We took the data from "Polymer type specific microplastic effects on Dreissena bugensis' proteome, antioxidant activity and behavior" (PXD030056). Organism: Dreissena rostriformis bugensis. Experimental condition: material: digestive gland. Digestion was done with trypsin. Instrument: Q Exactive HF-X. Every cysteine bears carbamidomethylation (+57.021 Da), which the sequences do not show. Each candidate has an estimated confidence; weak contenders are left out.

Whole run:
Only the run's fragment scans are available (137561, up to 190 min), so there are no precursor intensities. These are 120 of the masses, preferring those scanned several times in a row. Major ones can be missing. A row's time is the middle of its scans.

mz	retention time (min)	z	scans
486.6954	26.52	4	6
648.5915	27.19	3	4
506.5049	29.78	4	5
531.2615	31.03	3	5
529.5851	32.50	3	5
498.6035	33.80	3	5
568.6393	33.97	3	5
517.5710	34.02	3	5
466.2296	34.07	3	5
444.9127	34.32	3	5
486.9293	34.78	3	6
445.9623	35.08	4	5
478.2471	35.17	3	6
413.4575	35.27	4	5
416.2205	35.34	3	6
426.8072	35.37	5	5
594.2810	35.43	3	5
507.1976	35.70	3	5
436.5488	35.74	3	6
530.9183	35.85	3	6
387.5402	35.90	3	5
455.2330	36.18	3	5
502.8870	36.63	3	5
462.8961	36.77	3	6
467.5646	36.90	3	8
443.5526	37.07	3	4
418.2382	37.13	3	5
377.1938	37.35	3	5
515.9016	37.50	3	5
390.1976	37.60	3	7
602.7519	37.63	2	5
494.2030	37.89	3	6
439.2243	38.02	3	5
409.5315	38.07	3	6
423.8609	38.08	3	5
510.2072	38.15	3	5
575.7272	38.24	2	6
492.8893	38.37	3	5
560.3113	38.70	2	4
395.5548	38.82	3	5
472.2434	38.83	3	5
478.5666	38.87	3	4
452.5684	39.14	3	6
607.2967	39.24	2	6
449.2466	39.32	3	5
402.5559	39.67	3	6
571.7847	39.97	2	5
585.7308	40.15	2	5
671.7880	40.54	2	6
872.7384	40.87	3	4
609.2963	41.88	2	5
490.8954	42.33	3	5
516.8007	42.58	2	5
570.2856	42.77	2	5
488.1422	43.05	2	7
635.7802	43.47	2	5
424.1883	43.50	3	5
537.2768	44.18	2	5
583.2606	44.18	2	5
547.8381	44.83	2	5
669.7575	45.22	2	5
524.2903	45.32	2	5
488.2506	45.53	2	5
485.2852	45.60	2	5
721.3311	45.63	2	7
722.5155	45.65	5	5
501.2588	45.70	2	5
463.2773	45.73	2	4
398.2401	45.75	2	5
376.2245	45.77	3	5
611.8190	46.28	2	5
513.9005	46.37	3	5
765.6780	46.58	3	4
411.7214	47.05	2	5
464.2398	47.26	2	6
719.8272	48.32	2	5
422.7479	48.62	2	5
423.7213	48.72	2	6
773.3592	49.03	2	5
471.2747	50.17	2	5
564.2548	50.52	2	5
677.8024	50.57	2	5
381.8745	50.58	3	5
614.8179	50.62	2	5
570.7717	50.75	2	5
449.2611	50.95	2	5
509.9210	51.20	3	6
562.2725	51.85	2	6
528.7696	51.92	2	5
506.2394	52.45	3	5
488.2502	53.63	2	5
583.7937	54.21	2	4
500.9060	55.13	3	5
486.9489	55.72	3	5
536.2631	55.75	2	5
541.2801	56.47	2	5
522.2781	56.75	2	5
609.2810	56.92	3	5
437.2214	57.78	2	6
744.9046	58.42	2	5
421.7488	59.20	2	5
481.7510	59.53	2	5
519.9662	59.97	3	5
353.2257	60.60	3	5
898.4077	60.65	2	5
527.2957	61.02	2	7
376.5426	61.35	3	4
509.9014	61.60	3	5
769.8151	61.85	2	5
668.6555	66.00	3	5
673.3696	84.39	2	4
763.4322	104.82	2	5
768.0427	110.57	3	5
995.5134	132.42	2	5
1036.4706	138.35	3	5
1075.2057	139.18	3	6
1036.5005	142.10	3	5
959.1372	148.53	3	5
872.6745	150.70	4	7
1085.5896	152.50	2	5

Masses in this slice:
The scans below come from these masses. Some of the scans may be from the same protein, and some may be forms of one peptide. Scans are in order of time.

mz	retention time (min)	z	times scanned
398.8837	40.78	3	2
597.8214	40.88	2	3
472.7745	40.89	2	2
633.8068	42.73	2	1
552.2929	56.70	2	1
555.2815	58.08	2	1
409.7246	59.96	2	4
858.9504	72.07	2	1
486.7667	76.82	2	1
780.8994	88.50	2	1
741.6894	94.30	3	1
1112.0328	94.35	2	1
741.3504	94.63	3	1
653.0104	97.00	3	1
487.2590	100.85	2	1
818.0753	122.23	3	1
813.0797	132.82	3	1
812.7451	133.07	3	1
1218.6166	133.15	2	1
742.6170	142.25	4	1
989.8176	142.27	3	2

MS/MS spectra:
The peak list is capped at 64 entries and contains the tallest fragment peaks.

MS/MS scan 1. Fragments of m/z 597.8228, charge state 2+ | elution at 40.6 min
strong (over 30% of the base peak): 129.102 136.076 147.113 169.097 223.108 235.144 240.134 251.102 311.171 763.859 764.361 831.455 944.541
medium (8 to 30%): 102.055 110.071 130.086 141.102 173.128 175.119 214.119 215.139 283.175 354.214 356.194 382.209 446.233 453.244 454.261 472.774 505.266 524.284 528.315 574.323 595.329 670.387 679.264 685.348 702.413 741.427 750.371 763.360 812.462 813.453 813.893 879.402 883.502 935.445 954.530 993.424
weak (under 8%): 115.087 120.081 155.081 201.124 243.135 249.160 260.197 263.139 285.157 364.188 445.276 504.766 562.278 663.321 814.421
What each peak is: 102.055 Imm-E | 129.102 y1-H2O | 130.086 y1-NH3 | 136.076 Imm-Y | 147.113 y1 | 223.108 a2 | 251.102 b2 | 260.197 y2 | 364.188 b3 | 445.276 y4 | 472.774 y8 2+ | 574.323 y5 | 702.413 y6 | 750.371 b6 | 813.453 y7-H2O | 831.455 y7 | 935.445 b8 | 944.541 y8
Possible identities:
  SYIEKENALK	99%
Protein: Fumarylacetoacetase-like C-terminal domain-containing protein (DPMN_010756, A0A9D4MZA8, Dreissena polymorpha)

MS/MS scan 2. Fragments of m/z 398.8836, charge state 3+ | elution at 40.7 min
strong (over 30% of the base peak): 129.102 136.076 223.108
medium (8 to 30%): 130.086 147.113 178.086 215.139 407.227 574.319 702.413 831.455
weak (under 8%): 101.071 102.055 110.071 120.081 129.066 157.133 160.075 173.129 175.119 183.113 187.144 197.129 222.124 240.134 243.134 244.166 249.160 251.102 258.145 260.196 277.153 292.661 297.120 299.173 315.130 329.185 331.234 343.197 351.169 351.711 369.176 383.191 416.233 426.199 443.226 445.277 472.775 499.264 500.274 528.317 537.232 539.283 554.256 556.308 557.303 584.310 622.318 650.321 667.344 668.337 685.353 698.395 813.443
Same neutral mass as scan 1, at another charge and at about the same time. Recurring here: that scan's b2, y1, y2, y4, y5, y6, y7 and y8 2+.
What each peak is: 102.055 Imm-E | 129.102 y1-H2O | 130.086 y1-NH3 | 136.076 Imm-Y | 147.113 y1 | 215.139 int(IE-CO) | 223.108 a2 | 240.134 int(EK-H2O) | 243.134 int(IE) | 249.160 int(YI-CO) | 251.102 b2 | 258.145 int(EK) | 260.196 y2 | 277.153 int(YI) | 297.120 int(ENA-H2O) | 299.173 int(NAL) | 315.130 int(ENA) | 331.234 y3 | 343.197 y6-NH3 2+ | 351.711 y6 2+ | 407.227 y7-H2O 2+ | 416.233 y7 2+ | 443.226 int(KENA) | 445.277 y4 | 472.775 y8 2+ | 500.274 int(IEKE) | 556.308 y5-H2O | 574.319 y5 | 702.413 y6 | 813.443 y7-H2O | 831.455 y7
Possible identities:
  SYIEKENALK	99%
Protein: Fumarylacetoacetase-like C-terminal domain-containing protein (DPMN_010756, A0A9D4MZA8, Dreissena polymorpha)

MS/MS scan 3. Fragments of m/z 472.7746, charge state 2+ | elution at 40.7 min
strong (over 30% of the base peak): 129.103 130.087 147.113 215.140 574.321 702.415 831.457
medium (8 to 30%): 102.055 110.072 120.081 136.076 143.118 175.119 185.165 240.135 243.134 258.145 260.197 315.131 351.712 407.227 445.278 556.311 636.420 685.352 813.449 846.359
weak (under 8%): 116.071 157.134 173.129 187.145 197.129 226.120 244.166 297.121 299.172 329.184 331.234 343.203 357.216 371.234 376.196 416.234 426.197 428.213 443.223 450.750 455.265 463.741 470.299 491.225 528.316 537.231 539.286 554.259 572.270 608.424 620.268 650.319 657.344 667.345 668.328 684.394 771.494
Relative to scan 2, the neutral mass is about 250.09 Da lighter. The peaks in common include that scan's y2, y3, y4, y5, y6, y6 2+, y7 and y7 2+.
What each peak is: 102.055 Imm-E | 129.103 y1-H2O | 130.087 y1-NH3 | 147.113 y1 | 215.140 a2 | 240.135 int(EK-H2O) | 243.134 b2 | 258.145 int(EK) | 260.197 y2 | 297.121 int(ENA-H2O) | 299.172 int(NAL) | 315.131 int(ENA) | 331.234 y3 | 351.712 y6 2+ | 407.227 y7-H2O 2+ | 416.234 y7 2+ | 428.213 int(ENAL) | 443.223 int(KENA) | 445.278 y4 | 556.311 y5-H2O | 574.321 y5 | 667.345 b6-H2O | 668.328 b6-NH3 | 685.352 b6 | 702.415 y6 | 813.449 y7-H2O | 831.457 y7
Possible identities:
  IEKENALK	99%
Protein: Fumarylacetoacetase-like C-terminal domain-containing protein (DPMN_010756, A0A9D4MZA8, Dreissena polymorpha)

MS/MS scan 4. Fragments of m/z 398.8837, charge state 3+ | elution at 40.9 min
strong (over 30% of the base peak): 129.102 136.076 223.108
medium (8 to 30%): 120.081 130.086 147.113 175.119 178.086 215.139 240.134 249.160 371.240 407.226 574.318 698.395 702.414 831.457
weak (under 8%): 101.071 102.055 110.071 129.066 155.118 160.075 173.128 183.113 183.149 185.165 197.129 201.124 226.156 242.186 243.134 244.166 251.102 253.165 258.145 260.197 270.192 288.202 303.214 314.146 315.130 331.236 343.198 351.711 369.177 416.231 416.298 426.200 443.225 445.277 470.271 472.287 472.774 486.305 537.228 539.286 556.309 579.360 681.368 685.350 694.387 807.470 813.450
Same precursor as scan 2 and at about the same time. Recurring here: that scan's y3, y4, y5, y6, y6 2+, y7, y7 2+ and y8 2+.
What each peak is: 102.055 Imm-E | 129.102 y1-H2O | 130.086 y1-NH3 | 136.076 Imm-Y | 147.113 y1 | 215.139 int(IE-CO) | 223.108 a2 | 240.134 int(EK-H2O) | 242.186 y2-H2O | 243.134 int(IE) | 251.102 b2 | 258.145 int(EK) | 260.197 y2 | 315.130 int(ENA) | 331.236 y3 | 343.198 y6-NH3 2+ | 351.711 y6 2+ | 407.226 y7-H2O 2+ | 416.231 y7 2+ | 443.225 int(KENA) | 445.277 y4 | 472.774 y8 2+ | 556.309 y5-H2O | 574.318 y5 | 702.414 y6 | 813.450 y7-H2O | 831.457 y7
Possible identities:
  SYIEKENALK	99%
Protein: Fumarylacetoacetase-like C-terminal domain-containing protein (DPMN_010756, A0A9D4MZA8, Dreissena polymorpha)

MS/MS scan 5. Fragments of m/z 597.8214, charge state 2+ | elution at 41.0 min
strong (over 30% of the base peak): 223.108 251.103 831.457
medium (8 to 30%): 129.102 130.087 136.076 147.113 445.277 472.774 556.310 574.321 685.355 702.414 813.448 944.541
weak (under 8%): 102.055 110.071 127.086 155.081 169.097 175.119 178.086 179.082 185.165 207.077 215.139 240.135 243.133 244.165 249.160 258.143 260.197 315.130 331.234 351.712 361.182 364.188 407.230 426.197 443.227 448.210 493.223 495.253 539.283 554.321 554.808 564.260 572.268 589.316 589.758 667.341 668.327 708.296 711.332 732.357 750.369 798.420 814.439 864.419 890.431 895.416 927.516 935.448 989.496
The same neutral mass as scan 2, at another charge and at about the same time. The peaks in common include scan 2's y2, y3, y4, y5, y6, y6 2+, y7 and y8 2+.
What each peak is: 102.055 Imm-E | 129.102 y1-H2O | 130.087 y1-NH3 | 136.076 Imm-Y | 147.113 y1 | 215.139 int(IE-CO) | 223.108 a2 | 240.135 int(EK-H2O) | 243.133 int(IE) | 251.103 b2 | 258.143 int(EK) | 260.197 y2 | 315.130 int(ENA) | 331.234 y3 | 351.712 y6 2+ | 364.188 b3 | 407.230 y7-H2O 2+ | 443.227 int(KENA) | 445.277 y4 | 472.774 y8 2+ | 556.310 y5-H2O | 574.321 y5 | 702.414 y6 | 732.357 b6-H2O | 750.369 b6 | 813.448 y7-H2O | 814.439 y7-NH3 | 831.457 y7 | 927.516 y8-NH3 | 935.448 b8 | 944.541 y8
Possible identities:
  SYIEKENALK	99%
Protein: Fumarylacetoacetase-like C-terminal domain-containing protein (DPMN_010756, A0A9D4MZA8, Dreissena polymorpha)

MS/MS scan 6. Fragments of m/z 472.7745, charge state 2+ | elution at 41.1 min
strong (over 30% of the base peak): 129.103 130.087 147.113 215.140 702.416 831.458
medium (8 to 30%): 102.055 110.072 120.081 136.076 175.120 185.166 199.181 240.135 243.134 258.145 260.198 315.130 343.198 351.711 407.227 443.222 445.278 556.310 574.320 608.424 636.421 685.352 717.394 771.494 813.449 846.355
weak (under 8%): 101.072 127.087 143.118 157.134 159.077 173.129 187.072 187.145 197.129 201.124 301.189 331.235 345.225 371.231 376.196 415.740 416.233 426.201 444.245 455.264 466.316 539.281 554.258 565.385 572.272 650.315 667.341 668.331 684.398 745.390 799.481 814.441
The same precursor as scan 3 and at about the same time. Shared peaks include that scan's y2, y3, y4, y5, y6, y6 2+, y7 and y7 2+.
What each peak is: 102.055 Imm-E | 129.103 y1-H2O | 130.087 y1-NH3 | 147.113 y1 | 215.140 a2 | 240.135 int(EK-H2O) | 243.134 b2 | 258.145 int(EK) | 260.198 y2 | 315.130 int(ENA) | 331.235 y3 | 343.198 y6-NH3 2+ | 351.711 y6 2+ | 371.231 b3 | 407.227 y7-H2O 2+ | 416.233 y7 2+ | 443.222 int(KENA) | 445.278 y4 | 556.310 y5-H2O | 574.320 y5 | 667.341 b6-H2O | 668.331 b6-NH3 | 684.398 y6-H2O | 685.352 b6 | 702.416 y6 | 813.449 y7-H2O | 831.458 y7
Possible identities:
  IEKENALK	99%
Protein: Fumarylacetoacetase-like C-terminal domain-containing protein (DPMN_010756, A0A9D4MZA8, Dreissena polymorpha)

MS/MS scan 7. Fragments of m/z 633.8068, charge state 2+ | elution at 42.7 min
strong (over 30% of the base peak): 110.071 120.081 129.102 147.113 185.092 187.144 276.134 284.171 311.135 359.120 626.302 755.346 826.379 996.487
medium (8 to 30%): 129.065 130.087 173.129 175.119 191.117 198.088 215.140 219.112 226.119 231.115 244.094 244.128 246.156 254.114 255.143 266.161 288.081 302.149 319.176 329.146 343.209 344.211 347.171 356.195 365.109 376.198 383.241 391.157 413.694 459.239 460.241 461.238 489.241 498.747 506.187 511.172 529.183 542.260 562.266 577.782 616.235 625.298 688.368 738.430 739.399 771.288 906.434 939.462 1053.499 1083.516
What each peak is: 110.071 Imm-H | 129.102 y1-H2O | 130.087 y1-NH3 | 147.113 y1 | 266.161 y2-H2O | 284.171 y2 | 383.241 y3 | 511.172 b5-H2O | 529.183 b5 | 625.298 p-NH3 2+ | 738.430 y6 | 771.288 b7
Possible identities:
  (pyro)-QDSNTNQLVHK	90%
Protein: Fumarylacetoacetase-like C-terminal domain-containing protein (DPMN_010756, A0A9D4MZA8, Dreissena polymorpha)

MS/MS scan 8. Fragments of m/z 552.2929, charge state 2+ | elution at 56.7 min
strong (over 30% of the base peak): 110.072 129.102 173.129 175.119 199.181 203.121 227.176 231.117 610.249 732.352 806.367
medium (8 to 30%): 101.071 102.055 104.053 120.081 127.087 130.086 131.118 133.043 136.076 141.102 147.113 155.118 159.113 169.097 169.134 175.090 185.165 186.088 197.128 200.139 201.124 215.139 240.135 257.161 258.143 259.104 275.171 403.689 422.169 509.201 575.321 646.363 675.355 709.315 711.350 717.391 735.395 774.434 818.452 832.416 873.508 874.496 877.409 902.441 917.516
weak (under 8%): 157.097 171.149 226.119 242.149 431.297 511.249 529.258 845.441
What each peak is: 129.102 y1-H2O | 130.086 y1-NH3 | 133.043 Imm-C(cam) | 147.113 y1 | 199.181 a2 | 227.176 b2 | 403.689 y7 2+ | 422.169 y3 | 509.201 y4 | 610.249 y5 | 709.315 y6 | 806.367 y7 | 877.409 y8
Possible identities:
  LLAPVTSCDK	99%
Protein: Fumarylacetoacetase-like C-terminal domain-containing protein (DPMN_010756, A0A9D4MZA8, Dreissena polymorpha)

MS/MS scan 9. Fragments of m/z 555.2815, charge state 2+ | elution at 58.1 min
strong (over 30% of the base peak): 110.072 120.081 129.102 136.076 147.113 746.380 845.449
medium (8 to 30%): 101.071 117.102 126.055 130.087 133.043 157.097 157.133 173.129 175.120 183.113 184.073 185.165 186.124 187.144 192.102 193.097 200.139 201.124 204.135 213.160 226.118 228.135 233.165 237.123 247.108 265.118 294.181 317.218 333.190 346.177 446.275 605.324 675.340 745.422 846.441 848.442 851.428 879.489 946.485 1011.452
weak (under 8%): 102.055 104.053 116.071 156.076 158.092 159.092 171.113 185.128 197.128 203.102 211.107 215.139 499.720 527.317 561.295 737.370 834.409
What each peak is: 136.076 Imm-Y | 158.092 y1-NH3 | 175.120 y1 | 237.123 a2 | 247.108 b2-H2O | 265.118 b2 | 333.190 y3 | 346.177 b3-H2O | 446.275 y4 | 561.295 y5 | 675.340 y6 | 746.380 y7 | 845.449 y8 | 946.485 y9
Possible identities:
  YTVANDLSAR	99%
Protein: Fumarylacetoacetase-like C-terminal domain-containing protein (DPMN_010756, A0A9D4MZA8, Dreissena polymorpha)

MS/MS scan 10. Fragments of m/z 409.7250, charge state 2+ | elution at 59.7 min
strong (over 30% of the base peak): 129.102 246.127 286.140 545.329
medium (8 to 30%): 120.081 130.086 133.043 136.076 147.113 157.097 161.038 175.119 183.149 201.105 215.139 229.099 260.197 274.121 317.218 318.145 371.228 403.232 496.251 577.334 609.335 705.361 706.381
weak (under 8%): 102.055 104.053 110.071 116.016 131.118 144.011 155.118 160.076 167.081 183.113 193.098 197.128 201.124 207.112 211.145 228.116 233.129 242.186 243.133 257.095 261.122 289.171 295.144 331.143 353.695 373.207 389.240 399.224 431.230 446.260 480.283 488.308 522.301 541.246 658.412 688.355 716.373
What each peak is: 102.055 Imm-E | 129.102 y1-H2O | 130.086 y1-NH3 | 133.043 a1 | 147.113 y1 | 242.186 y2-H2O | 246.127 a2 | 260.197 y2 | 274.121 b2 | 286.140 int(GVE) | 331.143 b3 | 371.228 y3-H2O | 389.240 y3 | 399.224 int(IGVE) | 488.308 y4 | 541.246 b5-H2O | 545.329 y5 | 658.412 y6
Possible identities:
  CIGVELK	99%
Protein: Fumarylacetoacetase-like C-terminal domain-containing protein (DPMN_010756, A0A9D4MZA8, Dreissena polymorpha)

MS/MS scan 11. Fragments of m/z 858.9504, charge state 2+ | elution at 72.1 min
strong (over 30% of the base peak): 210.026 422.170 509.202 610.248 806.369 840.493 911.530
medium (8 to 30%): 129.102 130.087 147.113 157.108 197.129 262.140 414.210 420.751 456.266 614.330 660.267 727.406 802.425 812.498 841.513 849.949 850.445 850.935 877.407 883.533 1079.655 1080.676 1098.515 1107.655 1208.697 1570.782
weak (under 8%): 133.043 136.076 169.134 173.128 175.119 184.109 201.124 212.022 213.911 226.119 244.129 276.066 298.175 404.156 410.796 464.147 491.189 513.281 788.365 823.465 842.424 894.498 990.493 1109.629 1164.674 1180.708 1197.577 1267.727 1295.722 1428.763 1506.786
Compared with scan 8, this peptide measures about 613.31 Da heavier. The peaks in common include that scan's y1, y3, y4, y5, y7 and y8. Shifted by that mass: scan 8's b2 to 840.493 (b7 here).
What each peak is: 129.102 y1-H2O | 130.087 y1-NH3 | 133.043 Imm-C(cam) | 147.113 y1 | 169.134 int(PV-CO) | 173.128 int(VT-CO) | 197.129 int(PV) | 201.124 int(VT) | 244.129 y2-H2O | 262.140 y2 | 276.066 int(CD) | 298.175 int(PVT) | 404.156 y3-H2O | 414.210 b3 | 420.751 b7 2+ | 422.170 y3 | 456.266 b8 2+ | 464.147 int(TSCD) | 491.189 y4-H2O | 509.202 y4 | 513.281 b4 | 610.248 y5 | 614.330 b5 | 660.267 int(PVTSCD) | 727.406 b6 | 788.365 y7-H2O | 806.369 y7 | 812.498 a7 | 823.465 b7-NH3 | 840.493 b7 | 849.949 p-H2O 2+ | 850.445 p-NH3 2+ | 877.407 y8 | 883.533 a8 | 894.498 b8-NH3 | 911.530 b8 | 990.493 y9 | 1079.655 a10 | 1107.655 b10 | 1180.708 a11 | 1208.697 b11 | 1267.727 a12 | 1295.722 b12 | 1570.782 b14
Possible identities:
  RQEVTLLAPVTSCDK	99%
Protein: Fumarylacetoacetase-like C-terminal domain-containing protein (DPMN_010756, A0A9D4MZA8, Dreissena polymorpha)

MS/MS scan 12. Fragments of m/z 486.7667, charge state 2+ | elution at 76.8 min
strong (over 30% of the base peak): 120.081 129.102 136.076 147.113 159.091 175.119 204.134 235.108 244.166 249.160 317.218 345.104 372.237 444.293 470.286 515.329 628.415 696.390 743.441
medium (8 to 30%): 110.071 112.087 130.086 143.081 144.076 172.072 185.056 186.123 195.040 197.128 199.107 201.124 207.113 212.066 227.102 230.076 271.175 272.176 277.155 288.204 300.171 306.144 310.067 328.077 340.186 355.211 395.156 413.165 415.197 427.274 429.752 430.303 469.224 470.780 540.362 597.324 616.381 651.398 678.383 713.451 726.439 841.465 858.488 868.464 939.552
What each peak is: 129.102 y1-H2O | 130.086 y1-NH3 | 144.076 a2 | 147.113 y1 | 159.091 Imm-W | 172.072 b2 | 186.123 y2-H2O | 204.134 y2 | 212.066 b3-NH3 | 317.218 y3 | 430.303 y4 | 616.381 y5 | 841.465 y8-NH3 | 858.488 y8
Possible identities:
  NGGQWLLGK	99%
Protein: Fumarylacetoacetase-like C-terminal domain-containing protein (DPMN_010756, A0A9D4MZA8, Dreissena polymorpha)

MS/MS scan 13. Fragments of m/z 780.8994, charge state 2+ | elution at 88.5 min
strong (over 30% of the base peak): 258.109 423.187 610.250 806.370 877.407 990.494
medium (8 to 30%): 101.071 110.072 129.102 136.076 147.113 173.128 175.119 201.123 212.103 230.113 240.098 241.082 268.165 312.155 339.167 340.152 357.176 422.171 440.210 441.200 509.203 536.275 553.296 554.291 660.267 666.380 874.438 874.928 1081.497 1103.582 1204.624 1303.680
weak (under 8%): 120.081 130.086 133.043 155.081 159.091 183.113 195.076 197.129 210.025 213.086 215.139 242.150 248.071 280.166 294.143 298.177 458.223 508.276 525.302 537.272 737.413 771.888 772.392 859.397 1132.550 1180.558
Against scan 11, the neutral mass is about 156.10 Da lighter. The peaks in common include that scan's y1, y3, y4, y5, y7, y8 and y9. Shifted by that mass: that scan's b3 to 258.109 (b2 here), b4 to 357.176 (b3 here), b5 to 458.223 (b4 here).
What each peak is: 101.071 a1 | 129.102 y1-H2O | 130.086 y1-NH3 | 133.043 Imm-C(cam) | 147.113 y1 | 173.128 int(VT-CO) | 183.113 int(VT-H2O) | 197.129 int(PV) | 201.123 int(VT) | 215.139 int(TL) | 230.113 a2 | 240.098 b2-H2O | 241.082 b2-NH3 | 248.071 int(SC) | 258.109 b2 | 268.165 int(APV) | 280.166 int(PVT-H2O) | 298.177 int(PVT) | 339.167 b3-H2O | 340.152 b3-NH3 | 357.176 b3 | 422.171 y3 | 440.210 b4-H2O | 441.200 b4-NH3 | 458.223 b4 | 509.203 y4 | 553.296 b5-H2O | 610.250 y5 | 660.267 int(PVTSCD) | 666.380 b6-H2O | 737.413 b7-H2O | 771.888 p-H2O 2+ | 772.392 p-NH3 2+ | 806.370 y7 | 859.397 y8-H2O | 877.407 y8 | 990.494 y9 | 1103.582 y10 | 1204.624 y11 | 1303.680 y12
Possible identities:
  QEVTLLAPVTSCDK	99%
Protein: Fumarylacetoacetase-like C-terminal domain-containing protein (DPMN_010756, A0A9D4MZA8, Dreissena polymorpha)

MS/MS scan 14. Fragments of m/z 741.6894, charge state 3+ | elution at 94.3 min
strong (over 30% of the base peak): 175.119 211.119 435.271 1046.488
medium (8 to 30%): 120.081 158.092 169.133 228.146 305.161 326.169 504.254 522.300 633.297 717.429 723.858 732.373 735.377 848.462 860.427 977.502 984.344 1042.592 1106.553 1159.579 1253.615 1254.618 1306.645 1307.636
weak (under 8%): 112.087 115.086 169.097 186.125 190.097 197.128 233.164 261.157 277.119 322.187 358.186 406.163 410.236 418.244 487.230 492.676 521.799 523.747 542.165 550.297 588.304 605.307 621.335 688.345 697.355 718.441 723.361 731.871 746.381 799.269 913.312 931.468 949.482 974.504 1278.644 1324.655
What each peak is: 120.081 Imm-F | 261.157 y2 | 492.676 b8 2+ | 521.799 y9 2+ | 522.300 y9 2+ iso1 | 542.165 b4 | 717.429 y6 | 799.269 b6 | 913.312 b7 | 984.344 b8 | 1042.592 y9
Possible identities:
  DHCEEQNAPVPVEPVIFNK as its M+1 isotope	75%
Protein: Fumarylacetoacetase-like C-terminal domain-containing protein (DPMN_010756, A0A9D4MZA8, Dreissena polymorpha), if the peptide is right

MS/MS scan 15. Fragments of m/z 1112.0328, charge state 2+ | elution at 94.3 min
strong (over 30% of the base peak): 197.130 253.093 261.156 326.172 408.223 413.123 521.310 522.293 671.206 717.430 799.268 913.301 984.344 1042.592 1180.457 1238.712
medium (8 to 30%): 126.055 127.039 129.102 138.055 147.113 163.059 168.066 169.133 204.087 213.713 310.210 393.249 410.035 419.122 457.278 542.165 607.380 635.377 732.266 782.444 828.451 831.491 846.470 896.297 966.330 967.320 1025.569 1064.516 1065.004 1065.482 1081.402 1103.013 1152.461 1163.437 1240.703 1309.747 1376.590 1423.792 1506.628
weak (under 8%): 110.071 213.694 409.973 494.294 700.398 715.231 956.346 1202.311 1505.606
What each peak is: 110.071 Imm-H | 129.102 y1-H2O | 147.113 y1 | 169.133 int(PV-CO) | 197.130 int(PV) | 253.093 b2 | 261.156 y2 | 310.210 int(PVI) | 326.172 int(PVE) | 393.249 int(PVPV) | 408.223 y3 | 413.123 b3 | 419.122 int(CEE) | 457.278 int(PVIF) | 521.310 y4 | 522.293 int(PVPVE) | 542.165 b4 | 635.377 int(PVEPVI) | 671.206 b5 | 700.398 y6-NH3 | 717.430 y6 | 799.268 b6 | 828.451 y7-H2O | 846.470 y7 | 913.301 b7 | 956.346 a8 | 966.330 b8-H2O | 967.320 b8-NH3 | 984.344 b8 | 1025.569 y9-NH3 | 1042.592 y9 | 1081.402 b9 | 1103.013 p-NH3 2+ | 1163.437 b10-NH3 | 1180.457 b10 | 1238.712 y11 | 1309.747 y12 | 1376.590 b12 | 1423.792 y13
Possible identities:
  DHCEEQNAPVPVEPVIFNK as its M+1 isotope	99%
Protein: Fumarylacetoacetase-like C-terminal domain-containing protein (DPMN_010756, A0A9D4MZA8, Dreissena polymorpha)

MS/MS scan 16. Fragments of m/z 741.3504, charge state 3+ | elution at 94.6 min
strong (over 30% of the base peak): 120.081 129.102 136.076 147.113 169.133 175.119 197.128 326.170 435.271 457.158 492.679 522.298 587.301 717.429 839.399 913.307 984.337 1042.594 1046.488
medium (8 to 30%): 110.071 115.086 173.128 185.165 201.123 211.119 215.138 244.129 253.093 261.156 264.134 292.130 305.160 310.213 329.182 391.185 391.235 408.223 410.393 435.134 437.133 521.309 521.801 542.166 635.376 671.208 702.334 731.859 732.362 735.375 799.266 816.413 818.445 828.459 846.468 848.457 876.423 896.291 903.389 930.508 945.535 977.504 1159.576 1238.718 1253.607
What each peak is: 110.071 Imm-H | 120.081 Imm-F | 129.102 y1-H2O | 147.113 y1 | 244.129 y2-NH3 | 253.093 b2 | 261.156 y2 | 310.213 int(PVI) | 326.170 int(PVE) | 408.223 y3 | 457.158 b7 2+ | 492.679 b8 2+ | 521.309 y4 | 521.801 y9 2+ | 542.166 b4 | 635.376 int(PVEPVI) | 671.208 b5 | 717.429 y6 | 799.266 b6 | 828.459 y7-H2O | 846.468 y7 | 896.291 b7-NH3 | 913.307 b7 | 945.535 y8 | 984.337 b8 | 1042.594 y9 | 1238.718 y11
Possible identities:
  DHCEEQNAPVPVEPVIFNK	90%
Protein: Fumarylacetoacetase-like C-terminal domain-containing protein (DPMN_010756, A0A9D4MZA8, Dreissena polymorpha)
Probable co-eluting peptide: ARFEELNADLFR (2+), giving 175.119 y1 | 435.271 y3 | 735.375 y6 | 848.457 y7 | 977.504 y8 | 1046.488 b9 | 1159.576 b10 | 1253.607 y10

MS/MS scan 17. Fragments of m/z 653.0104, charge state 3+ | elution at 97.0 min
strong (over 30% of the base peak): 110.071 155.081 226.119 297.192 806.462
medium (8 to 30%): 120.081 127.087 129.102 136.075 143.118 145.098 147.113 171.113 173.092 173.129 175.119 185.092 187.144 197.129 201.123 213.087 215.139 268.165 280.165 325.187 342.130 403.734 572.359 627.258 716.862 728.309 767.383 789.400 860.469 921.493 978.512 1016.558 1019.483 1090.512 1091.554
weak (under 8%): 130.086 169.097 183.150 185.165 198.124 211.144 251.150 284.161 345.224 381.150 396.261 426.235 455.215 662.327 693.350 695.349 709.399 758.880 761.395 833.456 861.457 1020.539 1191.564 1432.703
What each peak is: 110.071 Imm-H | 127.087 a2 | 143.118 int(AV-CO) | 155.081 b2 | 169.097 int(PA) | 171.113 int(AV) | 173.129 int(VT-CO) | 175.119 y1 | 185.092 int(PD-CO) | 198.124 a3 | 201.123 int(VT) | 213.087 int(PD) | 226.119 b3 | 268.165 int(PAV) | 297.192 a4 | 325.187 b4 | 342.130 int(PDE) | 345.224 y3 | 403.734 y7 2+ | 455.215 int(PDEL) | 627.258 int(PDELGD) | 716.862 y13 2+ | 758.880 y14-NH3 2+ | 767.383 y14 2+ | 806.462 y7 | 921.493 y8 | 978.512 y9
Possible identities:
  GPAVVTPDELGDPHNLGLR	99%
Protein: Fumarylacetoacetase-like C-terminal domain-containing protein (DPMN_010756, A0A9D4MZA8, Dreissena polymorpha)

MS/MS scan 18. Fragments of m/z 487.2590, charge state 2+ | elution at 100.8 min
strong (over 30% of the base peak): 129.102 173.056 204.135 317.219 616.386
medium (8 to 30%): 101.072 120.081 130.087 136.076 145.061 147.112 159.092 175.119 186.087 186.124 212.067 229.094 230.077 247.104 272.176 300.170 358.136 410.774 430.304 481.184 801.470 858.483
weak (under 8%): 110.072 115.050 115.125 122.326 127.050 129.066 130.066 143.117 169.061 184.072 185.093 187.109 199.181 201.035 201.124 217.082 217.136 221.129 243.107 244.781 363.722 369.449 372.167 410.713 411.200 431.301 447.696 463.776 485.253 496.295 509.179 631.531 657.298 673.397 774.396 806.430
Relative to scan 12, this peptide measures about 0.98 Da heavier. Shared peaks include that scan's y1, y2, y3, y4, y5 and y8. Shifted by that mass: that scan's b2 to 173.056.
What each peak is: 101.072 Imm-Q | 115.050 int(GG) | 129.102 y1-H2O | 130.087 y1-NH3 | 145.061 a2 | 147.112 y1 | 159.092 Imm-W | 173.056 b2 | 186.087 int(GQ) | 186.124 y2-H2O | 187.109 y2-NH3 | 204.135 y2 | 212.067 b3-H2O | 230.077 b3 | 243.107 int(GGQ) | 272.176 int(WL-CO) | 300.170 int(WL) | 317.219 y3 | 358.136 b4 | 372.167 int(GQW) | 430.304 y4 | 485.253 int(GQWL) | 616.386 y5 | 657.298 b6 | 801.470 y7 | 858.483 y8
Possible identities:
  N(deam)GGQWLLGK	99%
Protein: Fumarylacetoacetase-like C-terminal domain-containing protein (DPMN_010756, A0A9D4MZA8, Dreissena polymorpha)

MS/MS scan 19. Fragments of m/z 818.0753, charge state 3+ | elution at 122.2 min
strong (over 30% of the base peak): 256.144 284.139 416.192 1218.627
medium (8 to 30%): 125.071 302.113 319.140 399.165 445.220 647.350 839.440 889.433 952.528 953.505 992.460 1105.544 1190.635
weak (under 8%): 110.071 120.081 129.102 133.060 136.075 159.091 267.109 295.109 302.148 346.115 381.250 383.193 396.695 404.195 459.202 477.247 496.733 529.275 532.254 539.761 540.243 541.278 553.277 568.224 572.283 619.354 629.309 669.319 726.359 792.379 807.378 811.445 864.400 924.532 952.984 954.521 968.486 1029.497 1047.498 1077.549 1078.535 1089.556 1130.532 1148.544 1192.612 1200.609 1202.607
What each peak is: 120.081 Imm-F | 295.109 b2 | 396.695 y7 2+ | 445.220 y8 2+ | 539.761 b9 2+ | 568.224 b4 | 792.379 y7 | 889.433 y8 | 1029.497 y10-H2O | 1047.498 y10 | 1130.532 y11-H2O | 1148.544 y11
Possible identities:
  FM(ox)CLKPGDLILTGTPPGVGCFR	90%
Protein: Fumarylacetoacetase-like C-terminal domain-containing protein (DPMN_010756, A0A9D4MZA8, Dreissena polymorpha)

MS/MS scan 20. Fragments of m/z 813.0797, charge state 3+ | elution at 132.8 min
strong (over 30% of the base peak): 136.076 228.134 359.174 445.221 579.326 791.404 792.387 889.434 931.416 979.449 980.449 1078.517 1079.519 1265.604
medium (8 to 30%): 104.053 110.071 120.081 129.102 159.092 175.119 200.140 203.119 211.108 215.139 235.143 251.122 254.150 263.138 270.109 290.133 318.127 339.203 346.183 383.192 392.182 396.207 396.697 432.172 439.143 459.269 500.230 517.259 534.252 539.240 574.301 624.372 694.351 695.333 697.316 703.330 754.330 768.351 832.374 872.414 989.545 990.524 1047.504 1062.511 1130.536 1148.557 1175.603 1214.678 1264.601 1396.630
What each peak is: 104.053 Imm-M | 120.081 Imm-F | 175.119 y1 | 251.122 a2 | 254.150 int(PGV) | 270.109 int(PGD) | 383.192 int(PGDL) | 396.697 y7 2+ | 439.143 b3 | 445.221 y8 2+ | 539.240 y4 | 695.333 y6 | 792.387 y7 | 872.414 y8-NH3 | 889.434 y8 | 931.416 b8-H2O | 990.524 y19-H2O 2+ | 1047.504 y10 | 1062.511 b9 | 1130.536 y11-H2O | 1148.557 y11 | 1175.603 b10
Possible identities:
  FMCLKPGDLILTGTPPGVGCFR as its M+1 isotope	90%
Protein: Fumarylacetoacetase-like C-terminal domain-containing protein (DPMN_010756, A0A9D4MZA8, Dreissena polymorpha)

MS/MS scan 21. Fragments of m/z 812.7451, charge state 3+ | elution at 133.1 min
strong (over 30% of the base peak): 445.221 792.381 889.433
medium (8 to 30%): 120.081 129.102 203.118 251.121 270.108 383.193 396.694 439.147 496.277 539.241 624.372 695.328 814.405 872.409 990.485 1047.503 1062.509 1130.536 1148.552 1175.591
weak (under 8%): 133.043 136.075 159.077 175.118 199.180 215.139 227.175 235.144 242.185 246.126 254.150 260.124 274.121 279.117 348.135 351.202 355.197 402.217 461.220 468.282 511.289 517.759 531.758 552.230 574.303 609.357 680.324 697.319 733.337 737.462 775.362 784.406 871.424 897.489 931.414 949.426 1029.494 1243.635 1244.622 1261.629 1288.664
Relative to scan 19, this peptide measures about 15.99 Da lighter. Shared peaks include that scan's y7, y7 2+, y8, y8 2+, y10 and y11. Shifted by that mass, divided by the ion's charge: that scan's b2 to 279.117, b4 to 552.230, b9 2+ to 531.758.
What each peak is: 120.081 Imm-F | 133.043 Imm-C(cam) | 159.077 int(TG) | 175.118 y1 | 199.180 int(LI-CO) | 215.139 int(LT) | 227.175 int(LI) | 242.185 int(LK) | 246.126 int(CL-CO) | 251.121 a2 | 254.150 int(PGV) | 260.124 int(TGT) | 270.108 int(PGD) | 274.121 int(CL) | 279.117 b2 | 351.202 int(PPGV) | 383.193 int(PGDL) | 396.694 y7 2+ | 402.217 int(CLK) | 439.147 b3 | 445.221 y8 2+ | 496.277 int(PGDLI) | 531.758 b9 2+ | 539.241 y4 | 552.230 b4 | 609.357 int(PGDLIL) | 680.324 b5 | 695.328 y6 | 775.362 y7-NH3 | 792.381 y7 | 872.409 y8-NH3 | 889.433 y8 | 931.414 b8-H2O | 949.426 b8 | 990.485 y9 | 1029.494 y10-H2O | 1047.503 y10 | 1062.509 b9 | 1130.536 y11-H2O | 1148.552 y11 | 1175.591 b10 | 1261.629 y12
Possible identities:
  FMCLKPGDLILTGTPPGVGCFR	99%
Protein: Fumarylacetoacetase-like C-terminal domain-containing protein (DPMN_010756, A0A9D4MZA8, Dreissena polymorpha)

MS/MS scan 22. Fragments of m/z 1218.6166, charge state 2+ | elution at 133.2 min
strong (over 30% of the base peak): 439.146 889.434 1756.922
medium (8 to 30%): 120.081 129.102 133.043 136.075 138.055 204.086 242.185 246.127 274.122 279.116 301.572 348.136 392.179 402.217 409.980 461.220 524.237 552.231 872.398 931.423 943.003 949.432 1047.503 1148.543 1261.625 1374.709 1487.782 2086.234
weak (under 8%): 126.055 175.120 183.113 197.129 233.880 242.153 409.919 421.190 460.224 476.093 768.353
The same neutral mass as scan 21, in a different charge state and at about the same time. Shared peaks include scan 21's b3, b4, b8, y1, y8, y10, y11 and y12.
What each peak is: 120.081 Imm-F | 133.043 Imm-C(cam) | 175.120 y1 | 242.185 int(LK) | 246.127 int(CL-CO) | 274.122 int(CL) | 279.116 b2 | 402.217 int(CLK) | 439.146 b3 | 524.237 a4 | 552.231 b4 | 872.398 y8-NH3 | 889.434 y8 | 931.423 b8-H2O | 943.003 y18 2+ | 949.432 b8 | 1047.503 y10 | 1148.543 y11 | 1261.625 y12 | 1374.709 y13 | 1487.782 y14 | 1756.922 y17
Possible identities:
  FMCLKPGDLILTGTPPGVGCFR	99%
Protein: Fumarylacetoacetase-like C-terminal domain-containing protein (DPMN_010756, A0A9D4MZA8, Dreissena polymorpha)

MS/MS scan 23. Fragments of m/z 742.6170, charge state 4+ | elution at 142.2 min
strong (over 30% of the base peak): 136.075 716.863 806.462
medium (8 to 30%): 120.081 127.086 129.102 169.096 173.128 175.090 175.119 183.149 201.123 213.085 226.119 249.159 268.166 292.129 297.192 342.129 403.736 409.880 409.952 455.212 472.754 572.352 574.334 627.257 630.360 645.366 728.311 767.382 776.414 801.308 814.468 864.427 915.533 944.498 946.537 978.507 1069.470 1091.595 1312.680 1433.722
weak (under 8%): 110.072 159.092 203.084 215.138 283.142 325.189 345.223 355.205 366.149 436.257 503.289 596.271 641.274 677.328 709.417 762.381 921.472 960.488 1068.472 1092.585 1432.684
Against scan 17, the neutral mass is about 1010.43 Da heavier. Recurring here: that scan's y1, y3, y7, y7 2+, y9, y13 2+ and y14 2+.
What each peak is: 110.072 Imm-H | 120.081 Imm-F | 175.119 y1 | 226.119 int(GPA) | 268.166 int(PLG) | 325.189 int(GPAV) | 342.129 int(PDE) | 345.223 y3 | 355.205 y6 2+ | 366.149 b3 | 403.736 y7 2+ | 436.257 int(PLGPA) | 455.212 int(PDEL) | 572.352 y5 | 641.274 b5 | 709.417 y6 | 716.863 y13 2+ | 767.382 y14 2+ | 801.308 b6 | 806.462 y7 | 960.488 y9-H2O | 978.507 y9 | 1068.472 b9 | 1091.595 y10
Possible identities:
  AM(ox)FQFCPLGPAVVTPDELGDPHNLGLR	99%
Protein: Fumarylacetoacetase-like C-terminal domain-containing protein (DPMN_010756, A0A9D4MZA8, Dreissena polymorpha)

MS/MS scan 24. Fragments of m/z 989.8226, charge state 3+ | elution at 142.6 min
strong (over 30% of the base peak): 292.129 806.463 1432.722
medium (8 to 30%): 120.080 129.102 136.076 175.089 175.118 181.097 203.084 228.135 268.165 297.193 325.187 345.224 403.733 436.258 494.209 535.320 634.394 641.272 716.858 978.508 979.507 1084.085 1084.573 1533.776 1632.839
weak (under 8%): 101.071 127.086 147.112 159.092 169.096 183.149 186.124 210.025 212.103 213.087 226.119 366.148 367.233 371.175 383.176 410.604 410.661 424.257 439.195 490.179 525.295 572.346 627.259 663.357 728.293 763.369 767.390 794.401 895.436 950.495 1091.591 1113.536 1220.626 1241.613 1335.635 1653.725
The same neutral mass as scan 23, in a different charge state and at about the same time. Recurring here: scan 23's y3, y5, y7, y7 2+, y9, y10, y13 2+ and y14 2+.
What each peak is: 101.071 Imm-Q | 120.080 Imm-F | 169.096 int(PA) | 175.118 y1 | 213.087 int(PD) | 226.119 int(GPA) | 228.135 int(NL) | 268.165 int(PLG) | 325.187 int(GPAV) | 345.224 y3 | 366.148 b3 | 367.233 int(PAVV) | 371.175 int(CPL) | 403.733 y7 2+ | 436.258 int(PLGPA) | 494.209 b4 | 535.320 int(PLGPAV) | 572.346 y5 | 627.259 int(PDELGD) | 641.272 b5 | 716.858 y13 2+ | 767.390 y14 2+ | 806.463 y7 | 950.495 y18 2+ | 978.508 y9 | 979.507 y9 iso1 | 1084.085 y21 2+ | 1091.591 y10 | 1220.626 y11 | 1335.635 b12 | 1432.722 y13 | 1533.776 y14 | 1632.839 y15
Possible identities:
  AM(ox)FQFCPLGPAVVTPDELGDPHNLGLR	99%
Protein: Fumarylacetoacetase-like C-terminal domain-containing protein (DPMN_010756, A0A9D4MZA8, Dreissena polymorpha)

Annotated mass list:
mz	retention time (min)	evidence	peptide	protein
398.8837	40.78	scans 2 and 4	SYIEKENALK	Fumarylacetoacetase-like C-terminal domain-containing protein (A0A9D4MZA8)
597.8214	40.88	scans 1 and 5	SYIEKENALK	Fumarylacetoacetase-like C-terminal domain-containing protein (A0A9D4MZA8)
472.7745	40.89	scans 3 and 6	IEKENALK	Fumarylacetoacetase-like C-terminal domain-containing protein (A0A9D4MZA8)
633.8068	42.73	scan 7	(pyro)-QDSNTNQLVHK	Fumarylacetoacetase-like C-terminal domain-containing protein (A0A9D4MZA8)
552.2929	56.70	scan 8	LLAPVTSCDK	Fumarylacetoacetase-like C-terminal domain-containing protein (A0A9D4MZA8)
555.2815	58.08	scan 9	YTVANDLSAR	Fumarylacetoacetase-like C-terminal domain-containing protein (A0A9D4MZA8)
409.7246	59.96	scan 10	CIGVELK	Fumarylacetoacetase-like C-terminal domain-containing protein (A0A9D4MZA8)
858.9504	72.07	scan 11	RQEVTLLAPVTSCDK	Fumarylacetoacetase-like C-terminal domain-containing protein (A0A9D4MZA8)
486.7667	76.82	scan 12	NGGQWLLGK	Fumarylacetoacetase-like C-terminal domain-containing protein (A0A9D4MZA8)
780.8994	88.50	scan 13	QEVTLLAPVTSCDK	Fumarylacetoacetase-like C-terminal domain-containing protein (A0A9D4MZA8)
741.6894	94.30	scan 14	DHCEEQNAPVPVEPVIFNK as its M+1 isotope (uncertain)	Fumarylacetoacetase-like C-terminal domain-containing protein (A0A9D4MZA8), if the peptide is right
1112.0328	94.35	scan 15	DHCEEQNAPVPVEPVIFNK as its M+1 isotope	Fumarylacetoacetase-like C-terminal domain-containing protein (A0A9D4MZA8)
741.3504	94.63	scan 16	DHCEEQNAPVPVEPVIFNK	Fumarylacetoacetase-like C-terminal domain-containing protein (A0A9D4MZA8)
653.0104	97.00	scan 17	GPAVVTPDELGDPHNLGLR	Fumarylacetoacetase-like C-terminal domain-containing protein (A0A9D4MZA8)
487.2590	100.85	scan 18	N(deam)GGQWLLGK	Fumarylacetoacetase-like C-terminal domain-containing protein (A0A9D4MZA8)
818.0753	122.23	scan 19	FM(ox)CLKPGDLILTGTPPGVGCFR	Fumarylacetoacetase-like C-terminal domain-containing protein (A0A9D4MZA8)
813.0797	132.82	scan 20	FMCLKPGDLILTGTPPGVGCFR as its M+1 isotope	Fumarylacetoacetase-like C-terminal domain-containing protein (A0A9D4MZA8)
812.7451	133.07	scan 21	FMCLKPGDLILTGTPPGVGCFR	Fumarylacetoacetase-like C-terminal domain-containing protein (A0A9D4MZA8)
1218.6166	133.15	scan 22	FMCLKPGDLILTGTPPGVGCFR	Fumarylacetoacetase-like C-terminal domain-containing protein (A0A9D4MZA8)
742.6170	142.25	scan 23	AM(ox)FQFCPLGPAVVTPDELGDPHNLGLR	Fumarylacetoacetase-like C-terminal domain-containing protein (A0A9D4MZA8)
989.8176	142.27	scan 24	AM(ox)FQFCPLGPAVVTPDELGDPHNLGLR	Fumarylacetoacetase-like C-terminal domain-containing protein (A0A9D4MZA8)

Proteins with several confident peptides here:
- Scans 1, 2, 3, 4, 5, 6, 7, 8, 9, 10, 11, 12, 13, 15, 16, 17, 18, 19, 20, 21, 22, 23 and 24: 13 peptides of Fumarylacetoacetase-like C-terminal domain-containing protein (DPMN_010756, A0A9D4MZA8, Dreissena polymorpha). These scans cover residues 13-19, 40-49, 65-79, 89-107, 157-166, 175-210, 219-229 and 240-261 of its 288 residues. Scan 14 may belong here too.